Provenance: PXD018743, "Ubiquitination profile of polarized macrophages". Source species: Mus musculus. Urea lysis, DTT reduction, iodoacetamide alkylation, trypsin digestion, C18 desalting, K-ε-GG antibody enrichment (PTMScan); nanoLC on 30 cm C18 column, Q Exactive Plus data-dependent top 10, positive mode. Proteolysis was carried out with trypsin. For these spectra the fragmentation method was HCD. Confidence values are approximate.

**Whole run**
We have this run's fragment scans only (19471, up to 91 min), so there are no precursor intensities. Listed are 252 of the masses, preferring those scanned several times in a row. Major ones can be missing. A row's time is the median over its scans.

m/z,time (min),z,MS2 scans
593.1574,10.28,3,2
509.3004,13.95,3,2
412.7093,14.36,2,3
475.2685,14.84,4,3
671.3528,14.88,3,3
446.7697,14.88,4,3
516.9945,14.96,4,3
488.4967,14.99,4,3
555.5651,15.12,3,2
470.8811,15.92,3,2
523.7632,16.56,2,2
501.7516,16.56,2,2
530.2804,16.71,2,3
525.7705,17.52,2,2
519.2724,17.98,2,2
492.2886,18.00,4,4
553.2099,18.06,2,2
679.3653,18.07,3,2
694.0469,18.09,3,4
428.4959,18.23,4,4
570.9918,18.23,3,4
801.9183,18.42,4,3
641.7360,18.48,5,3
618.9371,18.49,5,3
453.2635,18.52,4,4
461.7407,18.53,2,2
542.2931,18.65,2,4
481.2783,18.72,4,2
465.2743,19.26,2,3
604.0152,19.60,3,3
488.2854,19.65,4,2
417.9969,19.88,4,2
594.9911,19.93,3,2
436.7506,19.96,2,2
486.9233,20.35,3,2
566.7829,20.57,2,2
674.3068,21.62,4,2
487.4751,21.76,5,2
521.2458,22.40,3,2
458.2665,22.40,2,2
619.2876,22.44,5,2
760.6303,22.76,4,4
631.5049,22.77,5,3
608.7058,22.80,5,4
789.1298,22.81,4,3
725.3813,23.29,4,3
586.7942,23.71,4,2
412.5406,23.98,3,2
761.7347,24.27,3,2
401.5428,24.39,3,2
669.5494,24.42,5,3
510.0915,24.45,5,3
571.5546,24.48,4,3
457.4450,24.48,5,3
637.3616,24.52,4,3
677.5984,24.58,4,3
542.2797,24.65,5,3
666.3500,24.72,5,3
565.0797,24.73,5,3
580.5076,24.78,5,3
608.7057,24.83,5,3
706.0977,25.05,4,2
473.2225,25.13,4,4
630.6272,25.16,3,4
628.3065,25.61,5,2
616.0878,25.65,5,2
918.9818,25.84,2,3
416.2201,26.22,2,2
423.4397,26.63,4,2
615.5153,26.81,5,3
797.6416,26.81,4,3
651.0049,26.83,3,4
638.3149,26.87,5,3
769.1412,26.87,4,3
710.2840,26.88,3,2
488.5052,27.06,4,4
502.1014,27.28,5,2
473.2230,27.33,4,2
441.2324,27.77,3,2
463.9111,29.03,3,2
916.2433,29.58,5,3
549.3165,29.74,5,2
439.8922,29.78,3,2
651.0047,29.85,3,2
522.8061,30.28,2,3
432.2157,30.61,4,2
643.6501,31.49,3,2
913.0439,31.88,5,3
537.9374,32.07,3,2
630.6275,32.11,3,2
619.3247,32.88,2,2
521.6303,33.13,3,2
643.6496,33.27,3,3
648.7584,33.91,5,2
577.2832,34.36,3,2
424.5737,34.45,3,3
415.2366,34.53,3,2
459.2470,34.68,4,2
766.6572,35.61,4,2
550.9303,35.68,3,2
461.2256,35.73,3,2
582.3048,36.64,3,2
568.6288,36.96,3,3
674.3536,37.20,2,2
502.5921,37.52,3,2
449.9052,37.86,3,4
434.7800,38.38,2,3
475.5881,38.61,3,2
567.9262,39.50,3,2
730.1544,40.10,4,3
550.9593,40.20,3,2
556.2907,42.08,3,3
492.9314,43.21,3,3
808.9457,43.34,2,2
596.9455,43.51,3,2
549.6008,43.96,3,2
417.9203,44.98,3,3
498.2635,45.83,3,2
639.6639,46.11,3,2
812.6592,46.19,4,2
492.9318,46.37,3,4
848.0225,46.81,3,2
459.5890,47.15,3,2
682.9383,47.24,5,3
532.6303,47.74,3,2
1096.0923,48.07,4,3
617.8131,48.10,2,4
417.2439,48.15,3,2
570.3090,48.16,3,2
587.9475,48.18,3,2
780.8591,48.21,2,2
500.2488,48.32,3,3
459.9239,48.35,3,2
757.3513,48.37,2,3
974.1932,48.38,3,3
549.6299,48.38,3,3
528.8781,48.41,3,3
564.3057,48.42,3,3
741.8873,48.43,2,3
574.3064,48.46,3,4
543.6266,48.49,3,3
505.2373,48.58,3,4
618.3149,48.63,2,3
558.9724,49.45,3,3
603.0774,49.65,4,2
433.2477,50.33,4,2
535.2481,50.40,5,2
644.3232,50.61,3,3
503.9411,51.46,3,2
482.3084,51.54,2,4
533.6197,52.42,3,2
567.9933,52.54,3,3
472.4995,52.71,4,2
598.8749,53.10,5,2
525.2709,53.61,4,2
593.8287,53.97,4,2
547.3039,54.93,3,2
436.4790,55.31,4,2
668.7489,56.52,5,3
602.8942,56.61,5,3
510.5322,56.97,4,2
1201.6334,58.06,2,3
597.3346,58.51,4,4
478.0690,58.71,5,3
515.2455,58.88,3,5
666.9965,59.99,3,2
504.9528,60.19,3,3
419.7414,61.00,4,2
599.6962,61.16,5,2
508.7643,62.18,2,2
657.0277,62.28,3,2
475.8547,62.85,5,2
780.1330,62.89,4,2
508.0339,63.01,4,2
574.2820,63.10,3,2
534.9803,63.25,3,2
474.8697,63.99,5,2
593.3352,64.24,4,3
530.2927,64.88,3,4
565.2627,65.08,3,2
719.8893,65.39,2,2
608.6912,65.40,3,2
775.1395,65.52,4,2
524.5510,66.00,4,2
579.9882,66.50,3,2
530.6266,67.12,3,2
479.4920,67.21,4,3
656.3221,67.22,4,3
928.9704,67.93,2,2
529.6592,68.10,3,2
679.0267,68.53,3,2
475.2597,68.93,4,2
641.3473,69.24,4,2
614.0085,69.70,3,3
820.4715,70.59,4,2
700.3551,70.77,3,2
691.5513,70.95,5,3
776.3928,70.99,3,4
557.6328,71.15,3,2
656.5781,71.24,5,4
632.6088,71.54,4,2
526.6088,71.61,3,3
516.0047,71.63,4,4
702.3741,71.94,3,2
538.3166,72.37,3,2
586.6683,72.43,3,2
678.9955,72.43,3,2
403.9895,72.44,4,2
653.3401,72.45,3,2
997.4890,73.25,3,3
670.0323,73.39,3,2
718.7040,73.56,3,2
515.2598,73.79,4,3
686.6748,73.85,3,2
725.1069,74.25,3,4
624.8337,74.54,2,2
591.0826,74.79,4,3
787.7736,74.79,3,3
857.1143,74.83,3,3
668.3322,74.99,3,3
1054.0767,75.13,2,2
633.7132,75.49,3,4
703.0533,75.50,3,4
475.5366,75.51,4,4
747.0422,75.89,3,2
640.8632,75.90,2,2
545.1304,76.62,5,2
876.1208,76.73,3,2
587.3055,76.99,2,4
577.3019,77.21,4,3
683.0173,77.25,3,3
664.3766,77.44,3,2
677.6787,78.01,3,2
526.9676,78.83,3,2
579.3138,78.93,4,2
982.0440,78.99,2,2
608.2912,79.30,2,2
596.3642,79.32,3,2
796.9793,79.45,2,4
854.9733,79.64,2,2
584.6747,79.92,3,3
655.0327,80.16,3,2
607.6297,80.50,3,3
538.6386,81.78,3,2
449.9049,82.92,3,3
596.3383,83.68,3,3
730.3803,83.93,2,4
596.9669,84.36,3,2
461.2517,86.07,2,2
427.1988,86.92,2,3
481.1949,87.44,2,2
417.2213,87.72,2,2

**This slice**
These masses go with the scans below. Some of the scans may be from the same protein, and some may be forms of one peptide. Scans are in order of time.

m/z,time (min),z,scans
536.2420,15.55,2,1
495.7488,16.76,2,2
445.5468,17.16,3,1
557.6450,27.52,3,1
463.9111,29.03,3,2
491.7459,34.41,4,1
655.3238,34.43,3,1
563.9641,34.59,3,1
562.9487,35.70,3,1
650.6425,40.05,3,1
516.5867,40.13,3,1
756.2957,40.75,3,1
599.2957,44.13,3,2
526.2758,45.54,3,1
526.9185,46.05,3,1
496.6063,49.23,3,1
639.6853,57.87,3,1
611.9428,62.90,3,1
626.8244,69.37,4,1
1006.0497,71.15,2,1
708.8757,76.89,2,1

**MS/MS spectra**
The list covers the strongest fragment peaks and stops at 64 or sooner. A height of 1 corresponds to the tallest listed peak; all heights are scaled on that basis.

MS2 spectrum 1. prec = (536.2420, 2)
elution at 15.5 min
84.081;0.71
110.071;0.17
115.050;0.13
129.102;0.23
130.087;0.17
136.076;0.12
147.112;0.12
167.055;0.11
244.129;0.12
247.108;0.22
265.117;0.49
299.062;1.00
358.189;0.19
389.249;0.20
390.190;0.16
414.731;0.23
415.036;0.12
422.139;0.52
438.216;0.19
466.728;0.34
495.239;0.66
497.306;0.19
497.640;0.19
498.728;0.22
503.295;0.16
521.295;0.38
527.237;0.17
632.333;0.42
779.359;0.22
Top hit: EYM(ox)ENK(gg)K
Match probability: 95%
Protein: Meiosis regulator and mRNA stability factor 1 (Marf1, Q8BJ34)
Identified fragments: 84.081 = immonium K-NH3, 129.102 = y1-H2O, 130.087 = y1-NH3, 136.076 = immonium Y, 147.112 = y1, 265.117 = a2, 358.189 = y5-CH4SO²⁺, 389.249 = y2, 390.190 = y5²⁺, 422.139 = b3-H2O, 503.295 = y3, 527.237 = precursor-H2O²⁺, 632.333 = y4, 779.359 = y5

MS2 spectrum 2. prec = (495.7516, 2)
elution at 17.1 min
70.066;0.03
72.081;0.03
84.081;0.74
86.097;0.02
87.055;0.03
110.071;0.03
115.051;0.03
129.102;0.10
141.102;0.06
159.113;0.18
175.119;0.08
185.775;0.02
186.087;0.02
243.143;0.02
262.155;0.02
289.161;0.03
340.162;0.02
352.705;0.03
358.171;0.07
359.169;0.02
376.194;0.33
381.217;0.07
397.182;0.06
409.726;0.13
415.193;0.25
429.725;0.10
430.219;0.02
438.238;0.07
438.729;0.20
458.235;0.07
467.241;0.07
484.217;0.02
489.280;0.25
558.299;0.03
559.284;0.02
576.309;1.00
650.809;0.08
Top hit: DGK(gg)SISNR
Match probability: 99%
Protein: Meiosis regulator and mRNA stability factor 1 (Marf1, Q8BJ34)
Identified fragments: 86.097 = immonium L/I, 87.055 = immonium N, 175.119 = y1, 289.161 = y2, 359.169 = y3-NH3, 376.194 = y3, 397.182 = b3-H2O, 409.726 = y6²⁺, 415.193 = b3, 429.725 = y7-NH3²⁺, 438.238 = y7²⁺, 484.217 = b4-H2O, 489.280 = y4, 558.299 = y5-H2O, 559.284 = y5-NH3, 576.309 = y5

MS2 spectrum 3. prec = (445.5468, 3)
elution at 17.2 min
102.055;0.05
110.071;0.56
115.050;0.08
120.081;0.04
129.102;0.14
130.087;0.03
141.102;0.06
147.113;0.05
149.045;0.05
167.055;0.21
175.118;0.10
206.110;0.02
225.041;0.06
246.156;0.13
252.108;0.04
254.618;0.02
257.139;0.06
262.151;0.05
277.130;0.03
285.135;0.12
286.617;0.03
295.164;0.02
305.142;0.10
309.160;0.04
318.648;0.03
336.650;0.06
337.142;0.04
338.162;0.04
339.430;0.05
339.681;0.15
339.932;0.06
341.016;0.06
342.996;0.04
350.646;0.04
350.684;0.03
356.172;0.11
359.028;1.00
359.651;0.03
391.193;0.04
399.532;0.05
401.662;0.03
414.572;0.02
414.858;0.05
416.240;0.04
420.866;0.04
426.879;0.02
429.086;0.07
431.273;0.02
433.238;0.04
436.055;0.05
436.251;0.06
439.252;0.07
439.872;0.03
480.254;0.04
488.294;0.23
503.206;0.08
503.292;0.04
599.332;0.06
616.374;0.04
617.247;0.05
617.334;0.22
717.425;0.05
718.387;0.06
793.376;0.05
Top hit: HFAM(ox)NTEK(gg)AR
Match probability: 99%
Protein: Baculoviral IAP repeat-containing protein 3 (Birc3, O08863)
Identified fragments: 102.055 = immonium E, 110.071 = immonium H, 120.081 = immonium F, 175.118 = y1, 246.156 = y2, 252.108 = b4²⁺, 257.139 = a2, 285.135 = b2, 338.162 = b3-H2O, 350.646 = b6-H2O²⁺, 356.172 = b3, 359.651 = b6²⁺, 439.872 = precursor-NH3³⁺, 488.294 = y3, 503.206 = b4, 599.332 = y4-H2O, 617.247 = b5, 617.334 = y4, 718.387 = y5

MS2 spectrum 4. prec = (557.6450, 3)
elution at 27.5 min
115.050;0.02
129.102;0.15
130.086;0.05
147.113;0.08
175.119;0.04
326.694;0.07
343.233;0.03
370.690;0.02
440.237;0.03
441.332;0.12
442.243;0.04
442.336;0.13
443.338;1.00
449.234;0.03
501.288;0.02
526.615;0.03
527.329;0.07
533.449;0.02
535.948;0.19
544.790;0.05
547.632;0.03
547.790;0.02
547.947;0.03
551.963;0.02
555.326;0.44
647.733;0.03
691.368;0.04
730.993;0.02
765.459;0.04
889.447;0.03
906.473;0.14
Top hit: RPTSLPLNTK(gg)NSTK
Match probability: 99%
Protein: Bone morphogenetic protein receptor type-2 (Bmpr2, O35607)
Identified fragments: 129.102 = y1-H2O, 130.086 = y1-NH3, 147.113 = y1, 326.694 = b6²⁺, 442.243 = b4, 449.234 = y4, 527.329 = a5, 551.963 = precursor-NH3³⁺, 555.326 = b5, 691.368 = y5, 765.459 = b7, 889.447 = y7-NH3, 906.473 = y7

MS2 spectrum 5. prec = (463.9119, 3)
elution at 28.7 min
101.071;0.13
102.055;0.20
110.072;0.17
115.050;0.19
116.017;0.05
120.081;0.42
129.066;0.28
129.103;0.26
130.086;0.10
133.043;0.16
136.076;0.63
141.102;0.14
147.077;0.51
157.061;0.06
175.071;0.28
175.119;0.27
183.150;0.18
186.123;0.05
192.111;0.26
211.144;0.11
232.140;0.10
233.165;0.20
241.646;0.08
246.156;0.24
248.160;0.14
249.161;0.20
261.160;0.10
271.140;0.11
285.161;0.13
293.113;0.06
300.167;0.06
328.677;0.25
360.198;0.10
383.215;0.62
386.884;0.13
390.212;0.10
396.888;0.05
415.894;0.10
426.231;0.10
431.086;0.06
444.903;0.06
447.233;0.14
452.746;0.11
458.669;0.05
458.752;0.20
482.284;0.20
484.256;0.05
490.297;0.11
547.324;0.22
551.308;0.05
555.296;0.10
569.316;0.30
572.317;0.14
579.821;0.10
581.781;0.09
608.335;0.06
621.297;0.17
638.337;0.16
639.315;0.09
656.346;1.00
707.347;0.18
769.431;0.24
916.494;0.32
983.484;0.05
Top hit: SSGK(gg)FISSVHAR
Match probability: 99%
Protein: TLR adapter interacting with SLC15A4 on the lysosome (Tasl, Q9D3J9)
Identified fragments: 110.072 = immonium H, 120.081 = immonium F, 147.077 = a2, 157.061 = b2-H2O, 175.071 = b2, 175.119 = y1, 192.111 = y3²⁺, 233.165 = internal FI-CO, 241.646 = y4²⁺, 246.156 = y2, 261.160 = internal FI, 285.161 = y5²⁺, 300.167 = internal GK(gg), 328.677 = y6²⁺, 383.215 = y3, 386.884 = y9³⁺, 390.212 = internal K(gg)F, 447.233 = internal GK(gg)F, 458.752 = y8²⁺, 482.284 = y4, 551.308 = y5-H2O, 569.316 = y5, 579.821 = y9²⁺, 608.335 = y10²⁺, 621.297 = b5, 638.337 = y6-H2O, 639.315 = y6-NH3, 656.346 = y6, 769.431 = y7, 916.494 = y8

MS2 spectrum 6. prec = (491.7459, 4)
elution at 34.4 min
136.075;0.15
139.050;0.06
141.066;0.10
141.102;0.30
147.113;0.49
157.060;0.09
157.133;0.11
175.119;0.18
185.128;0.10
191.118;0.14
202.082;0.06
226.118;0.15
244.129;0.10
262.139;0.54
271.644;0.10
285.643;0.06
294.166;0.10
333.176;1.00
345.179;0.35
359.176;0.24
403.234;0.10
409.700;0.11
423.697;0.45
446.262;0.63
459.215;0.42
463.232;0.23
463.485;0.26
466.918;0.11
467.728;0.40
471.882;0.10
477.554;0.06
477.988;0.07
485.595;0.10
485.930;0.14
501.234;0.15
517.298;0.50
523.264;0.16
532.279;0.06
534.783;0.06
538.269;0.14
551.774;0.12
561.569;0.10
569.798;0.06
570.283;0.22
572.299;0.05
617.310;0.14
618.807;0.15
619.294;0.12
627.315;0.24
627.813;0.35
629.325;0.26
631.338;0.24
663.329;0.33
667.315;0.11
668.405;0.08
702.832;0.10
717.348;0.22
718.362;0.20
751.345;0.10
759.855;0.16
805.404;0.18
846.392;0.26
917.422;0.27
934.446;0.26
Top hit: HREFFEAK(gg)SSNAIADK
Match probability: 99%
Protein: Meiosis regulator and mRNA stability factor 1 (Marf1, Q8BJ34)
Identified fragments: 147.113 = y1, 157.133 = internal AI-CO, 185.128 = internal AI, 202.082 = internal SN, 244.129 = y2-H2O, 262.139 = y2, 285.643 = b4²⁺, 294.166 = b2, 333.176 = y3, 359.176 = b5²⁺, 423.697 = b6²⁺, 446.262 = y4, 459.215 = b7²⁺, 517.298 = y5, 570.283 = b4, 631.338 = y6, 667.315 = b10²⁺, 717.348 = b5, 751.345 = b12-NH3²⁺, 759.855 = b12²⁺, 805.404 = y8, 846.392 = b6, 917.422 = b7

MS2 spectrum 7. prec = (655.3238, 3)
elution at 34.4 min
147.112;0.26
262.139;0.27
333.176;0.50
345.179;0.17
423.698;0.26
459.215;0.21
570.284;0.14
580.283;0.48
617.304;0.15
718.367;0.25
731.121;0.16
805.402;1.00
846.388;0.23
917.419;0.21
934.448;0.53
Same neutral mass as scan 6, in a different charge state and at about the same time. The peaks in common include that scan's b6, b6²⁺, b7, b7²⁺, y1, y2, y3 and y8.
Top hit: HREFFEAK(gg)SSNAIADK
Match probability: 99%
Protein: Meiosis regulator and mRNA stability factor 1 (Marf1, Q8BJ34)
Identified fragments: 147.112 = y1, 262.139 = y2, 333.176 = y3, 423.698 = b6²⁺, 459.215 = b7²⁺, 580.283 = b8²⁺, 718.367 = y7, 805.402 = y8, 846.388 = b6, 917.419 = b7

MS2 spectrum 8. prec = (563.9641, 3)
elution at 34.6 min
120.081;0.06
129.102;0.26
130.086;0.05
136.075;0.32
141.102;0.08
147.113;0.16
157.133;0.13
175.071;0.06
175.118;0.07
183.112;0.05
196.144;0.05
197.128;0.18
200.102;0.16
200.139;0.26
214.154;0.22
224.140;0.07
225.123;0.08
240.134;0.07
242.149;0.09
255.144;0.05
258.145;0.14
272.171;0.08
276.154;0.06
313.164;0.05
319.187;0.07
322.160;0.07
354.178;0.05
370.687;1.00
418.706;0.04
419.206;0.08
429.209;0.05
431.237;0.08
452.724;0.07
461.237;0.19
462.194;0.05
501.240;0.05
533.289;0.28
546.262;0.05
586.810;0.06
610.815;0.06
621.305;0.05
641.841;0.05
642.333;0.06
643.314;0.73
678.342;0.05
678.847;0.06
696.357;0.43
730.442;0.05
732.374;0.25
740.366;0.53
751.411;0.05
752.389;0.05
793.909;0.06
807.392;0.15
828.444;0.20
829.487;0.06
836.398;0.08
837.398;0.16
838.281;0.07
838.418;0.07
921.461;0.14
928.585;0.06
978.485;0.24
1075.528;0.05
Top hit: QLVEK(gg)GPQYGTVEK
Match probability: 99%
Protein: Protein kinase C and casein kinase substrate in neurons protein 2 (Pacsin2, Q9WVE8)
Identified fragments: 129.102 = y1-H2O, 130.086 = y1-NH3, 136.075 = immonium Y, 147.113 = y1, 214.154 = a2, 224.140 = b2-H2O, 225.123 = b2-NH3, 242.149 = b2, 258.145 = y2-H2O, 276.154 = y2, 429.209 = internal EK(gg)G, 452.724 = y8-NH3²⁺, 461.237 = y8²⁺, 533.289 = y5, 610.815 = y10²⁺, 678.342 = y6-H2O, 696.357 = y6, 751.411 = b6-H2O, 752.389 = b6-NH3, 807.392 = y7-NH3, 921.461 = y8, 978.485 = y9

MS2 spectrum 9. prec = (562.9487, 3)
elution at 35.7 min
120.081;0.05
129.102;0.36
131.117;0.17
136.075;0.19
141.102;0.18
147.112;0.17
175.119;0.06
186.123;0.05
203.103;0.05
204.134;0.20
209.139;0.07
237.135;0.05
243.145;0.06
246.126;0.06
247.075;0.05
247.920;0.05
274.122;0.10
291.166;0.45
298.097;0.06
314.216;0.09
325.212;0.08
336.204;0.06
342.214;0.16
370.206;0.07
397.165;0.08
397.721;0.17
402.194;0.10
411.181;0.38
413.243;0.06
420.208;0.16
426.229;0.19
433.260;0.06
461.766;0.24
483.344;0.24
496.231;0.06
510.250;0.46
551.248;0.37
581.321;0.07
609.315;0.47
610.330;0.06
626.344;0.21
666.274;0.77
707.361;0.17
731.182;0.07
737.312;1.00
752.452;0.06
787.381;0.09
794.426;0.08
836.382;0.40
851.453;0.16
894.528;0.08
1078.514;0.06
Top hit: LC(cam)HVVK(gg)VADMESGK
Match probability: 99%
Protein: Meiosis regulator and mRNA stability factor 1 (Marf1, Q8BJ34)
Identified fragments: 129.102 = y1-H2O, 147.112 = y1, 186.123 = y2-H2O, 204.134 = y2, 209.139 = internal HV-CO, 237.135 = internal HV, 246.126 = a2, 247.075 = internal DM, 274.122 = b2, 291.166 = y3, 298.097 = internal C(cam)H, 314.216 = internal VK(gg)-CO, 336.204 = internal HVV, 342.214 = internal VK(gg), 397.165 = internal C(cam)HV, 402.194 = y4-H2O, 411.181 = b3, 420.208 = y4, 426.229 = b6²⁺, 496.231 = internal C(cam)HVV, 510.250 = b4, 551.248 = y5, 581.321 = a5, 609.315 = b5, 666.274 = y6, 707.361 = y12²⁺, 737.312 = y7, 787.381 = y13²⁺, 836.382 = y8, 851.453 = b6, 1078.514 = y9

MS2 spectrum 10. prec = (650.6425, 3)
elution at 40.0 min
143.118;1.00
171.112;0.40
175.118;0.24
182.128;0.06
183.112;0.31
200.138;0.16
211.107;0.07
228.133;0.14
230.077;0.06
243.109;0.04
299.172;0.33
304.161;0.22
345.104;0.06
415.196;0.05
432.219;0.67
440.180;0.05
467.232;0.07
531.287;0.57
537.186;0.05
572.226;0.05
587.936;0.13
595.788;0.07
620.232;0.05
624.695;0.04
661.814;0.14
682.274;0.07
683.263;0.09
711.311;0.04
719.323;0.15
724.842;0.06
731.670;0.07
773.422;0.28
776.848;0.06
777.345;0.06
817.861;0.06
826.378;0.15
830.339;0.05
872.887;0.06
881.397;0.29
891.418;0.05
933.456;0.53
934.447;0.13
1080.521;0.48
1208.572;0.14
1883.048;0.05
Top hit: AVQVDDNQFC(cam)K(gg)VQER
Match probability: 99%
Protein: Suppressor of IKBKE 1 (Sike1, Q9CPR7)
Identified fragments: 143.118 = a2, 171.112 = b2, 175.118 = y1, 200.138 = internal VQ-CO, 228.133 = internal VQ, 230.077 = internal DN, 243.109 = internal NQ, 299.172 = b3, 304.161 = y2, 345.104 = internal DDN, 415.196 = y3-NH3, 432.219 = y3, 467.232 = y6²⁺, 531.287 = y4, 595.788 = y8-H2O²⁺, 661.814 = y9²⁺, 719.323 = y10²⁺, 773.422 = y5, 776.848 = y11²⁺, 777.345 = y11²⁺+i, 817.861 = y12-NH3²⁺, 826.378 = y12²⁺, 881.397 = y13-H2O²⁺, 933.456 = y6, 1080.521 = y7, 1208.572 = y8

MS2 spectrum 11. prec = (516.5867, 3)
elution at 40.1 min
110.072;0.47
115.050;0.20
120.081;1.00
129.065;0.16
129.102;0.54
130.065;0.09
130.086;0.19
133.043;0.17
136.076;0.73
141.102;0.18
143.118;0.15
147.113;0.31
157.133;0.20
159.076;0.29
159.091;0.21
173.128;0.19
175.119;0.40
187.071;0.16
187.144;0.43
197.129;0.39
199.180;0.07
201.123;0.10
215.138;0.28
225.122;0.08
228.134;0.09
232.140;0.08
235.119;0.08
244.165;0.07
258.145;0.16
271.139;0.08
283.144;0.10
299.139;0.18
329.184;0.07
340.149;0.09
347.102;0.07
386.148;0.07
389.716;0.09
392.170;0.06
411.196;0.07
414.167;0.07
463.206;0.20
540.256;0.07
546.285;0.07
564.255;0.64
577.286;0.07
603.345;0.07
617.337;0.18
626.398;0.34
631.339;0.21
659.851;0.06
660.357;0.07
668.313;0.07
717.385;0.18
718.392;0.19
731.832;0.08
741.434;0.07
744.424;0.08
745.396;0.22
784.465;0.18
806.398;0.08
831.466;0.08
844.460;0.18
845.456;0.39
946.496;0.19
Top hit: AGFYYTGANDK(gg)VK
Match probability: 99%
Protein: Baculoviral IAP repeat-containing protein 3 (Birc3, O08863)
Identified fragments: 120.081 = immonium F, 129.065 = b2, 129.102 = y1-H2O, 130.086 = y1-NH3, 136.076 = immonium Y, 147.113 = y1, 546.285 = y9-H2O²⁺, 603.345 = y4, 717.385 = y5, 845.456 = y7, 946.496 = y8

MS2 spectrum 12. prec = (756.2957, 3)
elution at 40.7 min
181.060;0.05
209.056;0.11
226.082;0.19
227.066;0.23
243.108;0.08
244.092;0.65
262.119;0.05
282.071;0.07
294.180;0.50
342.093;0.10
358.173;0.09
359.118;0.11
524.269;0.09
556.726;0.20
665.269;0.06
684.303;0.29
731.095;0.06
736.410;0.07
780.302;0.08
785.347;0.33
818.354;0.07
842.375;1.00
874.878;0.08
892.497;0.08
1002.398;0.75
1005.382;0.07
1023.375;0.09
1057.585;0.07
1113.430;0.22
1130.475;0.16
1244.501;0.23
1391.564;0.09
Top hit: DQDC(cam)DK(gg)FNQC(cam)GTC(cam)TEFK
Match probability: 99%
Protein: Cathepsin Z (Ctsz, Q9WUU7)
Identified fragments: 226.082 = b2-H2O, 227.066 = b2-NH3, 243.108 = internal NQ, 244.092 = b2, 262.119 = internal FN, 294.180 = y2, 342.093 = b3-NH3, 358.173 = internal DK(gg), 359.118 = b3, 524.269 = y4, 556.726 = y9-H2O²⁺, 665.269 = internal C(cam)DK(gg)F, 684.303 = y5, 785.347 = y6, 842.375 = y7, 874.878 = y13²⁺, 1002.398 = y8, 1005.382 = b7-H2O, 1023.375 = b7, 1113.430 = y9-NH3, 1130.475 = y9, 1244.501 = y10, 1391.564 = y11

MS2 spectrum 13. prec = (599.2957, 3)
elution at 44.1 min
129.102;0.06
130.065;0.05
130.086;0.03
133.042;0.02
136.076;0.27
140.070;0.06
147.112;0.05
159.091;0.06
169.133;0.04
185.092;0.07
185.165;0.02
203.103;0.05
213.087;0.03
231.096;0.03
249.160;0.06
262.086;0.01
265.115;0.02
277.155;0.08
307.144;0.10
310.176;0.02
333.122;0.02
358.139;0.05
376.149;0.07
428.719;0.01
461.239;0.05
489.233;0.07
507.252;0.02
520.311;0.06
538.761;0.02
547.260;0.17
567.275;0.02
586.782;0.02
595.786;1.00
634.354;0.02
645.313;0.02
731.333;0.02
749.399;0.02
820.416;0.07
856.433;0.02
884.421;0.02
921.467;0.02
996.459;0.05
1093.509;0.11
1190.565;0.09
Top hit: ETYLVPPSC(cam)K(gg)SIC(cam)K
Match probability: 99%
Protein: TLR adapter interacting with SLC15A4 on the lysosome (Tasl, Q9D3J9)
Identified fragments: 129.102 = y1-H2O, 130.086 = y1-NH3, 133.042 = immonium C(cam), 136.076 = immonium Y, 147.112 = y1, 185.092 = internal PS, 203.103 = a2, 213.087 = b2-H2O, 231.096 = b2, 249.160 = internal YL-CO, 277.155 = internal YL, 307.144 = y2, 376.149 = b3-H2O, 489.233 = b4-H2O, 547.260 = y8²⁺, 586.782 = y9-H2O²⁺, 595.786 = y9²⁺, 645.313 = b10²⁺, 749.399 = y5, 996.459 = y7, 1093.509 = y8, 1190.565 = y9

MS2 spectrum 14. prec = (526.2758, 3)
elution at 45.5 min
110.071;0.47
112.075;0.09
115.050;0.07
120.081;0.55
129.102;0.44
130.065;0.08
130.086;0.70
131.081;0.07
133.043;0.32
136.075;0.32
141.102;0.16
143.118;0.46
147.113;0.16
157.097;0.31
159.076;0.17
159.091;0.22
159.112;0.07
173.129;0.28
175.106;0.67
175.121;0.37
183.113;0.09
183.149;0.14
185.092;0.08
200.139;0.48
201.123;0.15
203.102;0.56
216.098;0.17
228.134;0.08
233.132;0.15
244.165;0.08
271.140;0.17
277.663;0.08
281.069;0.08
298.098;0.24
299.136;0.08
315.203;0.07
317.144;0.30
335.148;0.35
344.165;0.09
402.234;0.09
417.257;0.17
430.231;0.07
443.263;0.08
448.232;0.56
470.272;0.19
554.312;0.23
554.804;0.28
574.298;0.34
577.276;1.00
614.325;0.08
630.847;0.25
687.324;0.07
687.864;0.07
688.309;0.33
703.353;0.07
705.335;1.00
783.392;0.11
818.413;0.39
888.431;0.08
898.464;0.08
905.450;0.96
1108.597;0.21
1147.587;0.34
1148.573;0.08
Top hit: TTNIK(gg)SLQELC(cam)R
Match probability: 99%
Protein: Meiosis regulator and mRNA stability factor 1 (Marf1, Q8BJ34)
Identified fragments: 133.043 = immonium C(cam), 173.129 = internal SL-CO, 175.106 = a2, 175.121 = y1, 183.113 = internal SL-H2O, 185.092 = b2-H2O, 200.139 = internal NI-CO, 201.123 = internal SL, 203.102 = b2, 216.098 = internal TN, 228.134 = internal NI, 299.136 = b3-H2O, 317.144 = b3, 335.148 = y2, 344.165 = y5-H2O²⁺, 402.234 = a4, 430.231 = b4, 443.263 = internal IK(gg)S, 448.232 = y3, 470.272 = internal NIK(gg), 574.298 = y8²⁺, 577.276 = y4, 630.847 = y9²⁺, 687.324 = y5-H2O, 687.864 = y10²⁺, 688.309 = y5-NH3, 705.335 = y5, 818.413 = y6, 888.431 = y7-NH3, 905.450 = y7, 1147.587 = y8

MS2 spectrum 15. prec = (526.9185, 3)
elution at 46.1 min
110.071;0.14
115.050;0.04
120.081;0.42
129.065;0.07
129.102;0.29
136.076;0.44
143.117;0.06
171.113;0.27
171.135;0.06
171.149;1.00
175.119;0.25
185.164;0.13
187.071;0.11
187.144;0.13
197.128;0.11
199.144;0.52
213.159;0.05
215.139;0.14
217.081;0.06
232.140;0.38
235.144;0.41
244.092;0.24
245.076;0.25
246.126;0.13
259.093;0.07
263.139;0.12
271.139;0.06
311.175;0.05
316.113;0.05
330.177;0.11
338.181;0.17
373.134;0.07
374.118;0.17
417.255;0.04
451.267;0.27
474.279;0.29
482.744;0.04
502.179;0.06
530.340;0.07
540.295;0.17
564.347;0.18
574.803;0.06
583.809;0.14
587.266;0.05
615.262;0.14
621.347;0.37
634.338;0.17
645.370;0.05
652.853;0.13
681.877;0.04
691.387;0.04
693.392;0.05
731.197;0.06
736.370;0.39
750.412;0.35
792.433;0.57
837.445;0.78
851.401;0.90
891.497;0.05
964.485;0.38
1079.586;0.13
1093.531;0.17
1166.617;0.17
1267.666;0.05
Top hit: IGADEEIDDFK(gg)GR
Match probability: 99%
Protein: Peptidyl-prolyl cis-trans isomerase-like 4 (Ppil4, Q9CXG3)
Identified fragments: 120.081 = immonium F, 143.117 = a2, 171.113 = b2, 175.119 = y1, 232.140 = y2, 244.092 = internal GAD, 311.175 = y4²⁺, 316.113 = internal ADE, 373.134 = internal GADE, 374.118 = internal DEE, 474.279 = y3, 482.744 = y7²⁺, 587.266 = a6, 615.262 = b6, 621.347 = y4, 736.370 = y5, 851.401 = y6, 964.485 = y7, 1093.531 = y8

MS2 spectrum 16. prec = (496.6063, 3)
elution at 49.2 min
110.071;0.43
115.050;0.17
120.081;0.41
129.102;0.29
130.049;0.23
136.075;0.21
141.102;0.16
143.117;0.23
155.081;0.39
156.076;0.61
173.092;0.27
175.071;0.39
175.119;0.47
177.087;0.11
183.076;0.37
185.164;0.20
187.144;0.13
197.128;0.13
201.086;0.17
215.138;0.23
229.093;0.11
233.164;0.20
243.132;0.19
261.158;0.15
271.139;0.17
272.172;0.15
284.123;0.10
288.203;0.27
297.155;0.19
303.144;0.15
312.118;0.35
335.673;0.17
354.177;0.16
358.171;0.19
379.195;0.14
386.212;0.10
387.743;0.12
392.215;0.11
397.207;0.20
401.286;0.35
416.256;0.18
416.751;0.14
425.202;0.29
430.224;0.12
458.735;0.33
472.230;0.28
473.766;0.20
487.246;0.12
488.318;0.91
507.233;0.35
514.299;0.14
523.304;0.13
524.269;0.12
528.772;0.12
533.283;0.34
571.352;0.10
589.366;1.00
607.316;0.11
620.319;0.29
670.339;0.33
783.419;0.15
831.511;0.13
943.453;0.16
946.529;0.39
Top hit: EAELVDK(gg)TSLIR
Match probability: 99%
Protein: Receptor-interacting serine/threonine-protein kinase 3 (Ripk3, Q9QZL0)
Identified fragments: 173.092 = a2, 175.119 = y1, 183.076 = b2-H2O, 201.086 = b2, 288.203 = y2, 312.118 = b3-H2O, 401.286 = y3, 416.256 = y6²⁺, 425.202 = b4-H2O, 473.766 = y7²⁺, 488.318 = y4, 514.299 = y8-H2O²⁺, 523.304 = y8²⁺, 524.269 = b5-H2O, 571.352 = y5-H2O, 589.366 = y5, 831.511 = y6, 946.529 = y7
Looks chimeric with: DSNNLC(cam)LHFNPR, 3+, precursor 496.23. Ions: 272.172 = y2, 386.212 = y3, 533.283 = y4, 670.339 = y5, 783.419 = y6, 943.453 = y7

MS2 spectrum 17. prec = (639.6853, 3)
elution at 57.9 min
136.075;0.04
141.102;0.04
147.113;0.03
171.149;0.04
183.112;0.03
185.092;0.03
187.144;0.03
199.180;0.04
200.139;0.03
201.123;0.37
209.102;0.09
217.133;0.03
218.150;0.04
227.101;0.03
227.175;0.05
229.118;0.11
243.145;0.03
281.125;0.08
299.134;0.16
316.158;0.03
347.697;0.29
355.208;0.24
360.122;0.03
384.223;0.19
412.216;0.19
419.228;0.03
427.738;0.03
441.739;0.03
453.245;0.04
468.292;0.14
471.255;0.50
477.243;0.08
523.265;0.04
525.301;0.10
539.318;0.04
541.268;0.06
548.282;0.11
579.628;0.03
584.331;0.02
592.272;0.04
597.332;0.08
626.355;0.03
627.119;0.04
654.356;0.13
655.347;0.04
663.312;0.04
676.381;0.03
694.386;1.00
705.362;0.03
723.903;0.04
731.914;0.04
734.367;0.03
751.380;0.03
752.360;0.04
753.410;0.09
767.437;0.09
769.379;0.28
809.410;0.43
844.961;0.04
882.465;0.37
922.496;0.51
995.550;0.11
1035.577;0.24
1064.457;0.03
Top hit: DLK(gg)PSNILLDPELHAK
Match probability: 99%
Protein: Receptor-interacting serine/threonine-protein kinase 3 (Ripk3, Q9QZL0)
Identified fragments: 147.113 = y1, 185.092 = internal PS, 199.180 = internal IL-CO, 200.139 = y2-H2O, 201.123 = a2, 209.102 = internal HA, 218.150 = y2, 227.101 = internal PE, 227.175 = internal IL, 229.118 = b2, 281.125 = internal PSN-H2O, 299.134 = internal PSN, 347.697 = y6²⁺, 355.208 = y3, 412.216 = internal PSNI, 441.739 = b7²⁺, 453.245 = b3-H2O, 468.292 = y4, 471.255 = b3, 477.243 = internal PELH, 525.301 = internal PSNIL, 541.268 = internal K(gg)PSN, 548.282 = internal PELHA, 597.332 = y5, 676.381 = y6-H2O, 694.386 = y6, 723.903 = y13²⁺, 752.360 = b6-NH3, 769.379 = b6, 809.410 = y7, 844.961 = y14²⁺, 882.465 = b7, 922.496 = y8, 995.550 = b8, 1035.577 = y9

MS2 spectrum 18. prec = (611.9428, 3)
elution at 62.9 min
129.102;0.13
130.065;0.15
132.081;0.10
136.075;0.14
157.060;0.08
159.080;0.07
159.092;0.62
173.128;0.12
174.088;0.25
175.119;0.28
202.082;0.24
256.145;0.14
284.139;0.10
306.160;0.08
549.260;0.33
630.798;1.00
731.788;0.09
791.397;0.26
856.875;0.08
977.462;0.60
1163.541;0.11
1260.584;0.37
Top hit: NSWGEPWGEK(gg)GWMR
Match probability: 99%
Protein: Cathepsin Z (Ctsz, Q9WUU7)
Identified fragments: 159.092 = immonium W, 174.088 = a2, 175.119 = y1, 202.082 = b2, 256.145 = internal PW-CO, 284.139 = internal PW, 306.160 = y2, 549.260 = y4, 630.798 = y9²⁺, 791.397 = y5, 977.462 = y7, 1163.541 = y8, 1260.584 = y9

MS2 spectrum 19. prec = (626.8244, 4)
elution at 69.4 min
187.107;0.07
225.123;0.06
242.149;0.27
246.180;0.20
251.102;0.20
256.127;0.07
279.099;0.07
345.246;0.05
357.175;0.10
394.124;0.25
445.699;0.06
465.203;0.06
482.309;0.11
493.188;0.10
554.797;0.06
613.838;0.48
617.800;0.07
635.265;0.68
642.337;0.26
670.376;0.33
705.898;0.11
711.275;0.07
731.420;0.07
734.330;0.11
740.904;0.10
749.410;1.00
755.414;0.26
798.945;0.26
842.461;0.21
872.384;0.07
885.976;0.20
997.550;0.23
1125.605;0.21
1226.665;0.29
Top hit: LQDYDVSSVSALTQK(gg)LC(cam)HVVK
Match probability: 99%
Protein: Meiosis regulator and mRNA stability factor 1 (Marf1, Q8BJ34)
Identified fragments: 187.107 = internal VS, 225.123 = b2-NH3, 242.149 = b2, 246.180 = y2, 345.246 = y3, 357.175 = b3, 394.124 = internal DYD, 482.309 = y4, 493.188 = internal DYDV, 554.797 = y8-NH3²⁺, 613.838 = y9²⁺, 635.265 = b5, 642.337 = y5, 670.376 = y10²⁺, 705.898 = y11²⁺, 734.330 = b6, 740.904 = y12-NH3²⁺, 749.410 = y12²⁺, 755.414 = y6, 798.945 = y13²⁺, 842.461 = y14²⁺, 885.976 = y15²⁺, 997.550 = y7, 1125.605 = y8, 1226.665 = y9

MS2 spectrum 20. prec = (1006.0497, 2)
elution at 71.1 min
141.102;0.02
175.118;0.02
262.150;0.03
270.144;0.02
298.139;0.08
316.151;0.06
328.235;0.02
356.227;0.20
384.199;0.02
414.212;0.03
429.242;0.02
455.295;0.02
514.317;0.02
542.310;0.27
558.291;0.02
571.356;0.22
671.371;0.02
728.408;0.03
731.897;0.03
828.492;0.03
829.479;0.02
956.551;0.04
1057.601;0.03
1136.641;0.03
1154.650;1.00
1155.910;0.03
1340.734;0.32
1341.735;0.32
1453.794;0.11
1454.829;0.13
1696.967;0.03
Top hit: (ac)-SSVK(gg)LWPTGASAVPLVSR
Match probability: 99%
Protein: Receptor-interacting serine/threonine-protein kinase 3 (Ripk3, Q9QZL0)
Identified fragments: 175.118 = y1, 262.150 = y2, 298.139 = b3-H2O, 316.151 = b3, 328.235 = internal K(gg)L-CO, 356.227 = internal K(gg)L, 429.242 = internal SVK(gg), 455.295 = internal VK(gg)L, 542.310 = internal K(gg)LW, 558.291 = b4, 571.356 = y5, 671.371 = b5, 828.492 = y8, 956.551 = y10, 1057.601 = y11, 1136.641 = y12-H2O, 1154.650 = y12, 1340.734 = y13, 1341.735 = y13+i

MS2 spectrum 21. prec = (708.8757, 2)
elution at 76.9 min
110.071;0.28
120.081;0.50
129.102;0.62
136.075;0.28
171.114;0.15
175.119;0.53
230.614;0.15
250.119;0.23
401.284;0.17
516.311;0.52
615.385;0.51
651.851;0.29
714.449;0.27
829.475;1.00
Top hit: (pyro)-QFSK(gg)DVVDLLR
Match probability: 99%
Protein: Meiosis regulator and mRNA stability factor 1 (Marf1, Q8BJ34)
Identified fragments: 120.081 = immonium F, 175.119 = y1, 401.284 = y3, 516.311 = y4, 615.385 = y5, 714.449 = y6, 829.475 = y7

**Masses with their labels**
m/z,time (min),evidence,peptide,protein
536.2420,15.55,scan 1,EYM(ox)ENK(gg)K,Marf1
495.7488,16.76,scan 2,DGK(gg)SISNR,Marf1
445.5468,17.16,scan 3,HFAM(ox)NTEK(gg)AR,Birc3
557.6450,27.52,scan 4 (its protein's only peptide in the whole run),RPTSLPLNTK(gg)NSTK,Bmpr2 (rests on one peptide)
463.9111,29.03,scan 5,SSGK(gg)FISSVHAR,Tasl
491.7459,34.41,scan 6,HREFFEAK(gg)SSNAIADK,Marf1
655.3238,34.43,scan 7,HREFFEAK(gg)SSNAIADK,Marf1
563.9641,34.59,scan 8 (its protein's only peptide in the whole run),QLVEK(gg)GPQYGTVEK,Pacsin2 (rests on one peptide)
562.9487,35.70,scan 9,LC(cam)HVVK(gg)VADMESGK,Marf1
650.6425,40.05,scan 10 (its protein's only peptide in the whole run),AVQVDDNQFC(cam)K(gg)VQER,Sike1 (rests on one peptide)
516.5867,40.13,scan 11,AGFYYTGANDK(gg)VK,Birc3
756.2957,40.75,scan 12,DQDC(cam)DK(gg)FNQC(cam)GTC(cam)TEFK,Ctsz
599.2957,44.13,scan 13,ETYLVPPSC(cam)K(gg)SIC(cam)K,Tasl
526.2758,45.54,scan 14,TTNIK(gg)SLQELC(cam)R,Marf1
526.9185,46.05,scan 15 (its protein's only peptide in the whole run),IGADEEIDDFK(gg)GR,Ppil4 (rests on one peptide)
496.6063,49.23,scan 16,EAELVDK(gg)TSLIR,Ripk3
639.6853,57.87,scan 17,DLK(gg)PSNILLDPELHAK,Ripk3
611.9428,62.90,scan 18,NSWGEPWGEK(gg)GWMR,Ctsz
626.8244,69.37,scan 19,LQDYDVSSVSALTQK(gg)LC(cam)HVVK,Marf1
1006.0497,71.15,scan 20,(ac)-SSVK(gg)LWPTGASAVPLVSR,Ripk3
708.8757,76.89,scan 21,(pyro)-QFSK(gg)DVVDLLR,Marf1

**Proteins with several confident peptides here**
- Scans 1, 2, 6, 7, 9, 14, 19 and 21: 7 peptides of Meiosis regulator and mRNA stability factor 1 (Marf1, Q8BJ34). These scans cover residues 49-55, 523-530, 585-600, 643-654, 1252-1262 and 1364-1392 of its 1730 residues.
- Scans 3 and 11: 2 peptides of Baculoviral IAP repeat-containing protein 3 (Birc3, O08863). These scans cover residues 51-63 and 161-170 of its 600 residues.
- Scans 5 and 13: 2 peptides of TLR adapter interacting with SLC15A4 on the lysosome (Tasl, Q9D3J9). These scans cover residues 60-71 and 109-122 of its 298 residues.
- Scans 12 and 18: 2 peptides of Cathepsin Z (Ctsz, Q9WUU7). These scans cover residues 163-179 and 264-277 of its 306 residues.
- Scans 16, 17 and 20: 3 peptides of Receptor-interacting serine/threonine-protein kinase 3 (Ripk3, Q9QZL0). These scans cover residues 2-19, 143-158 and 224-235 of its 486 residues.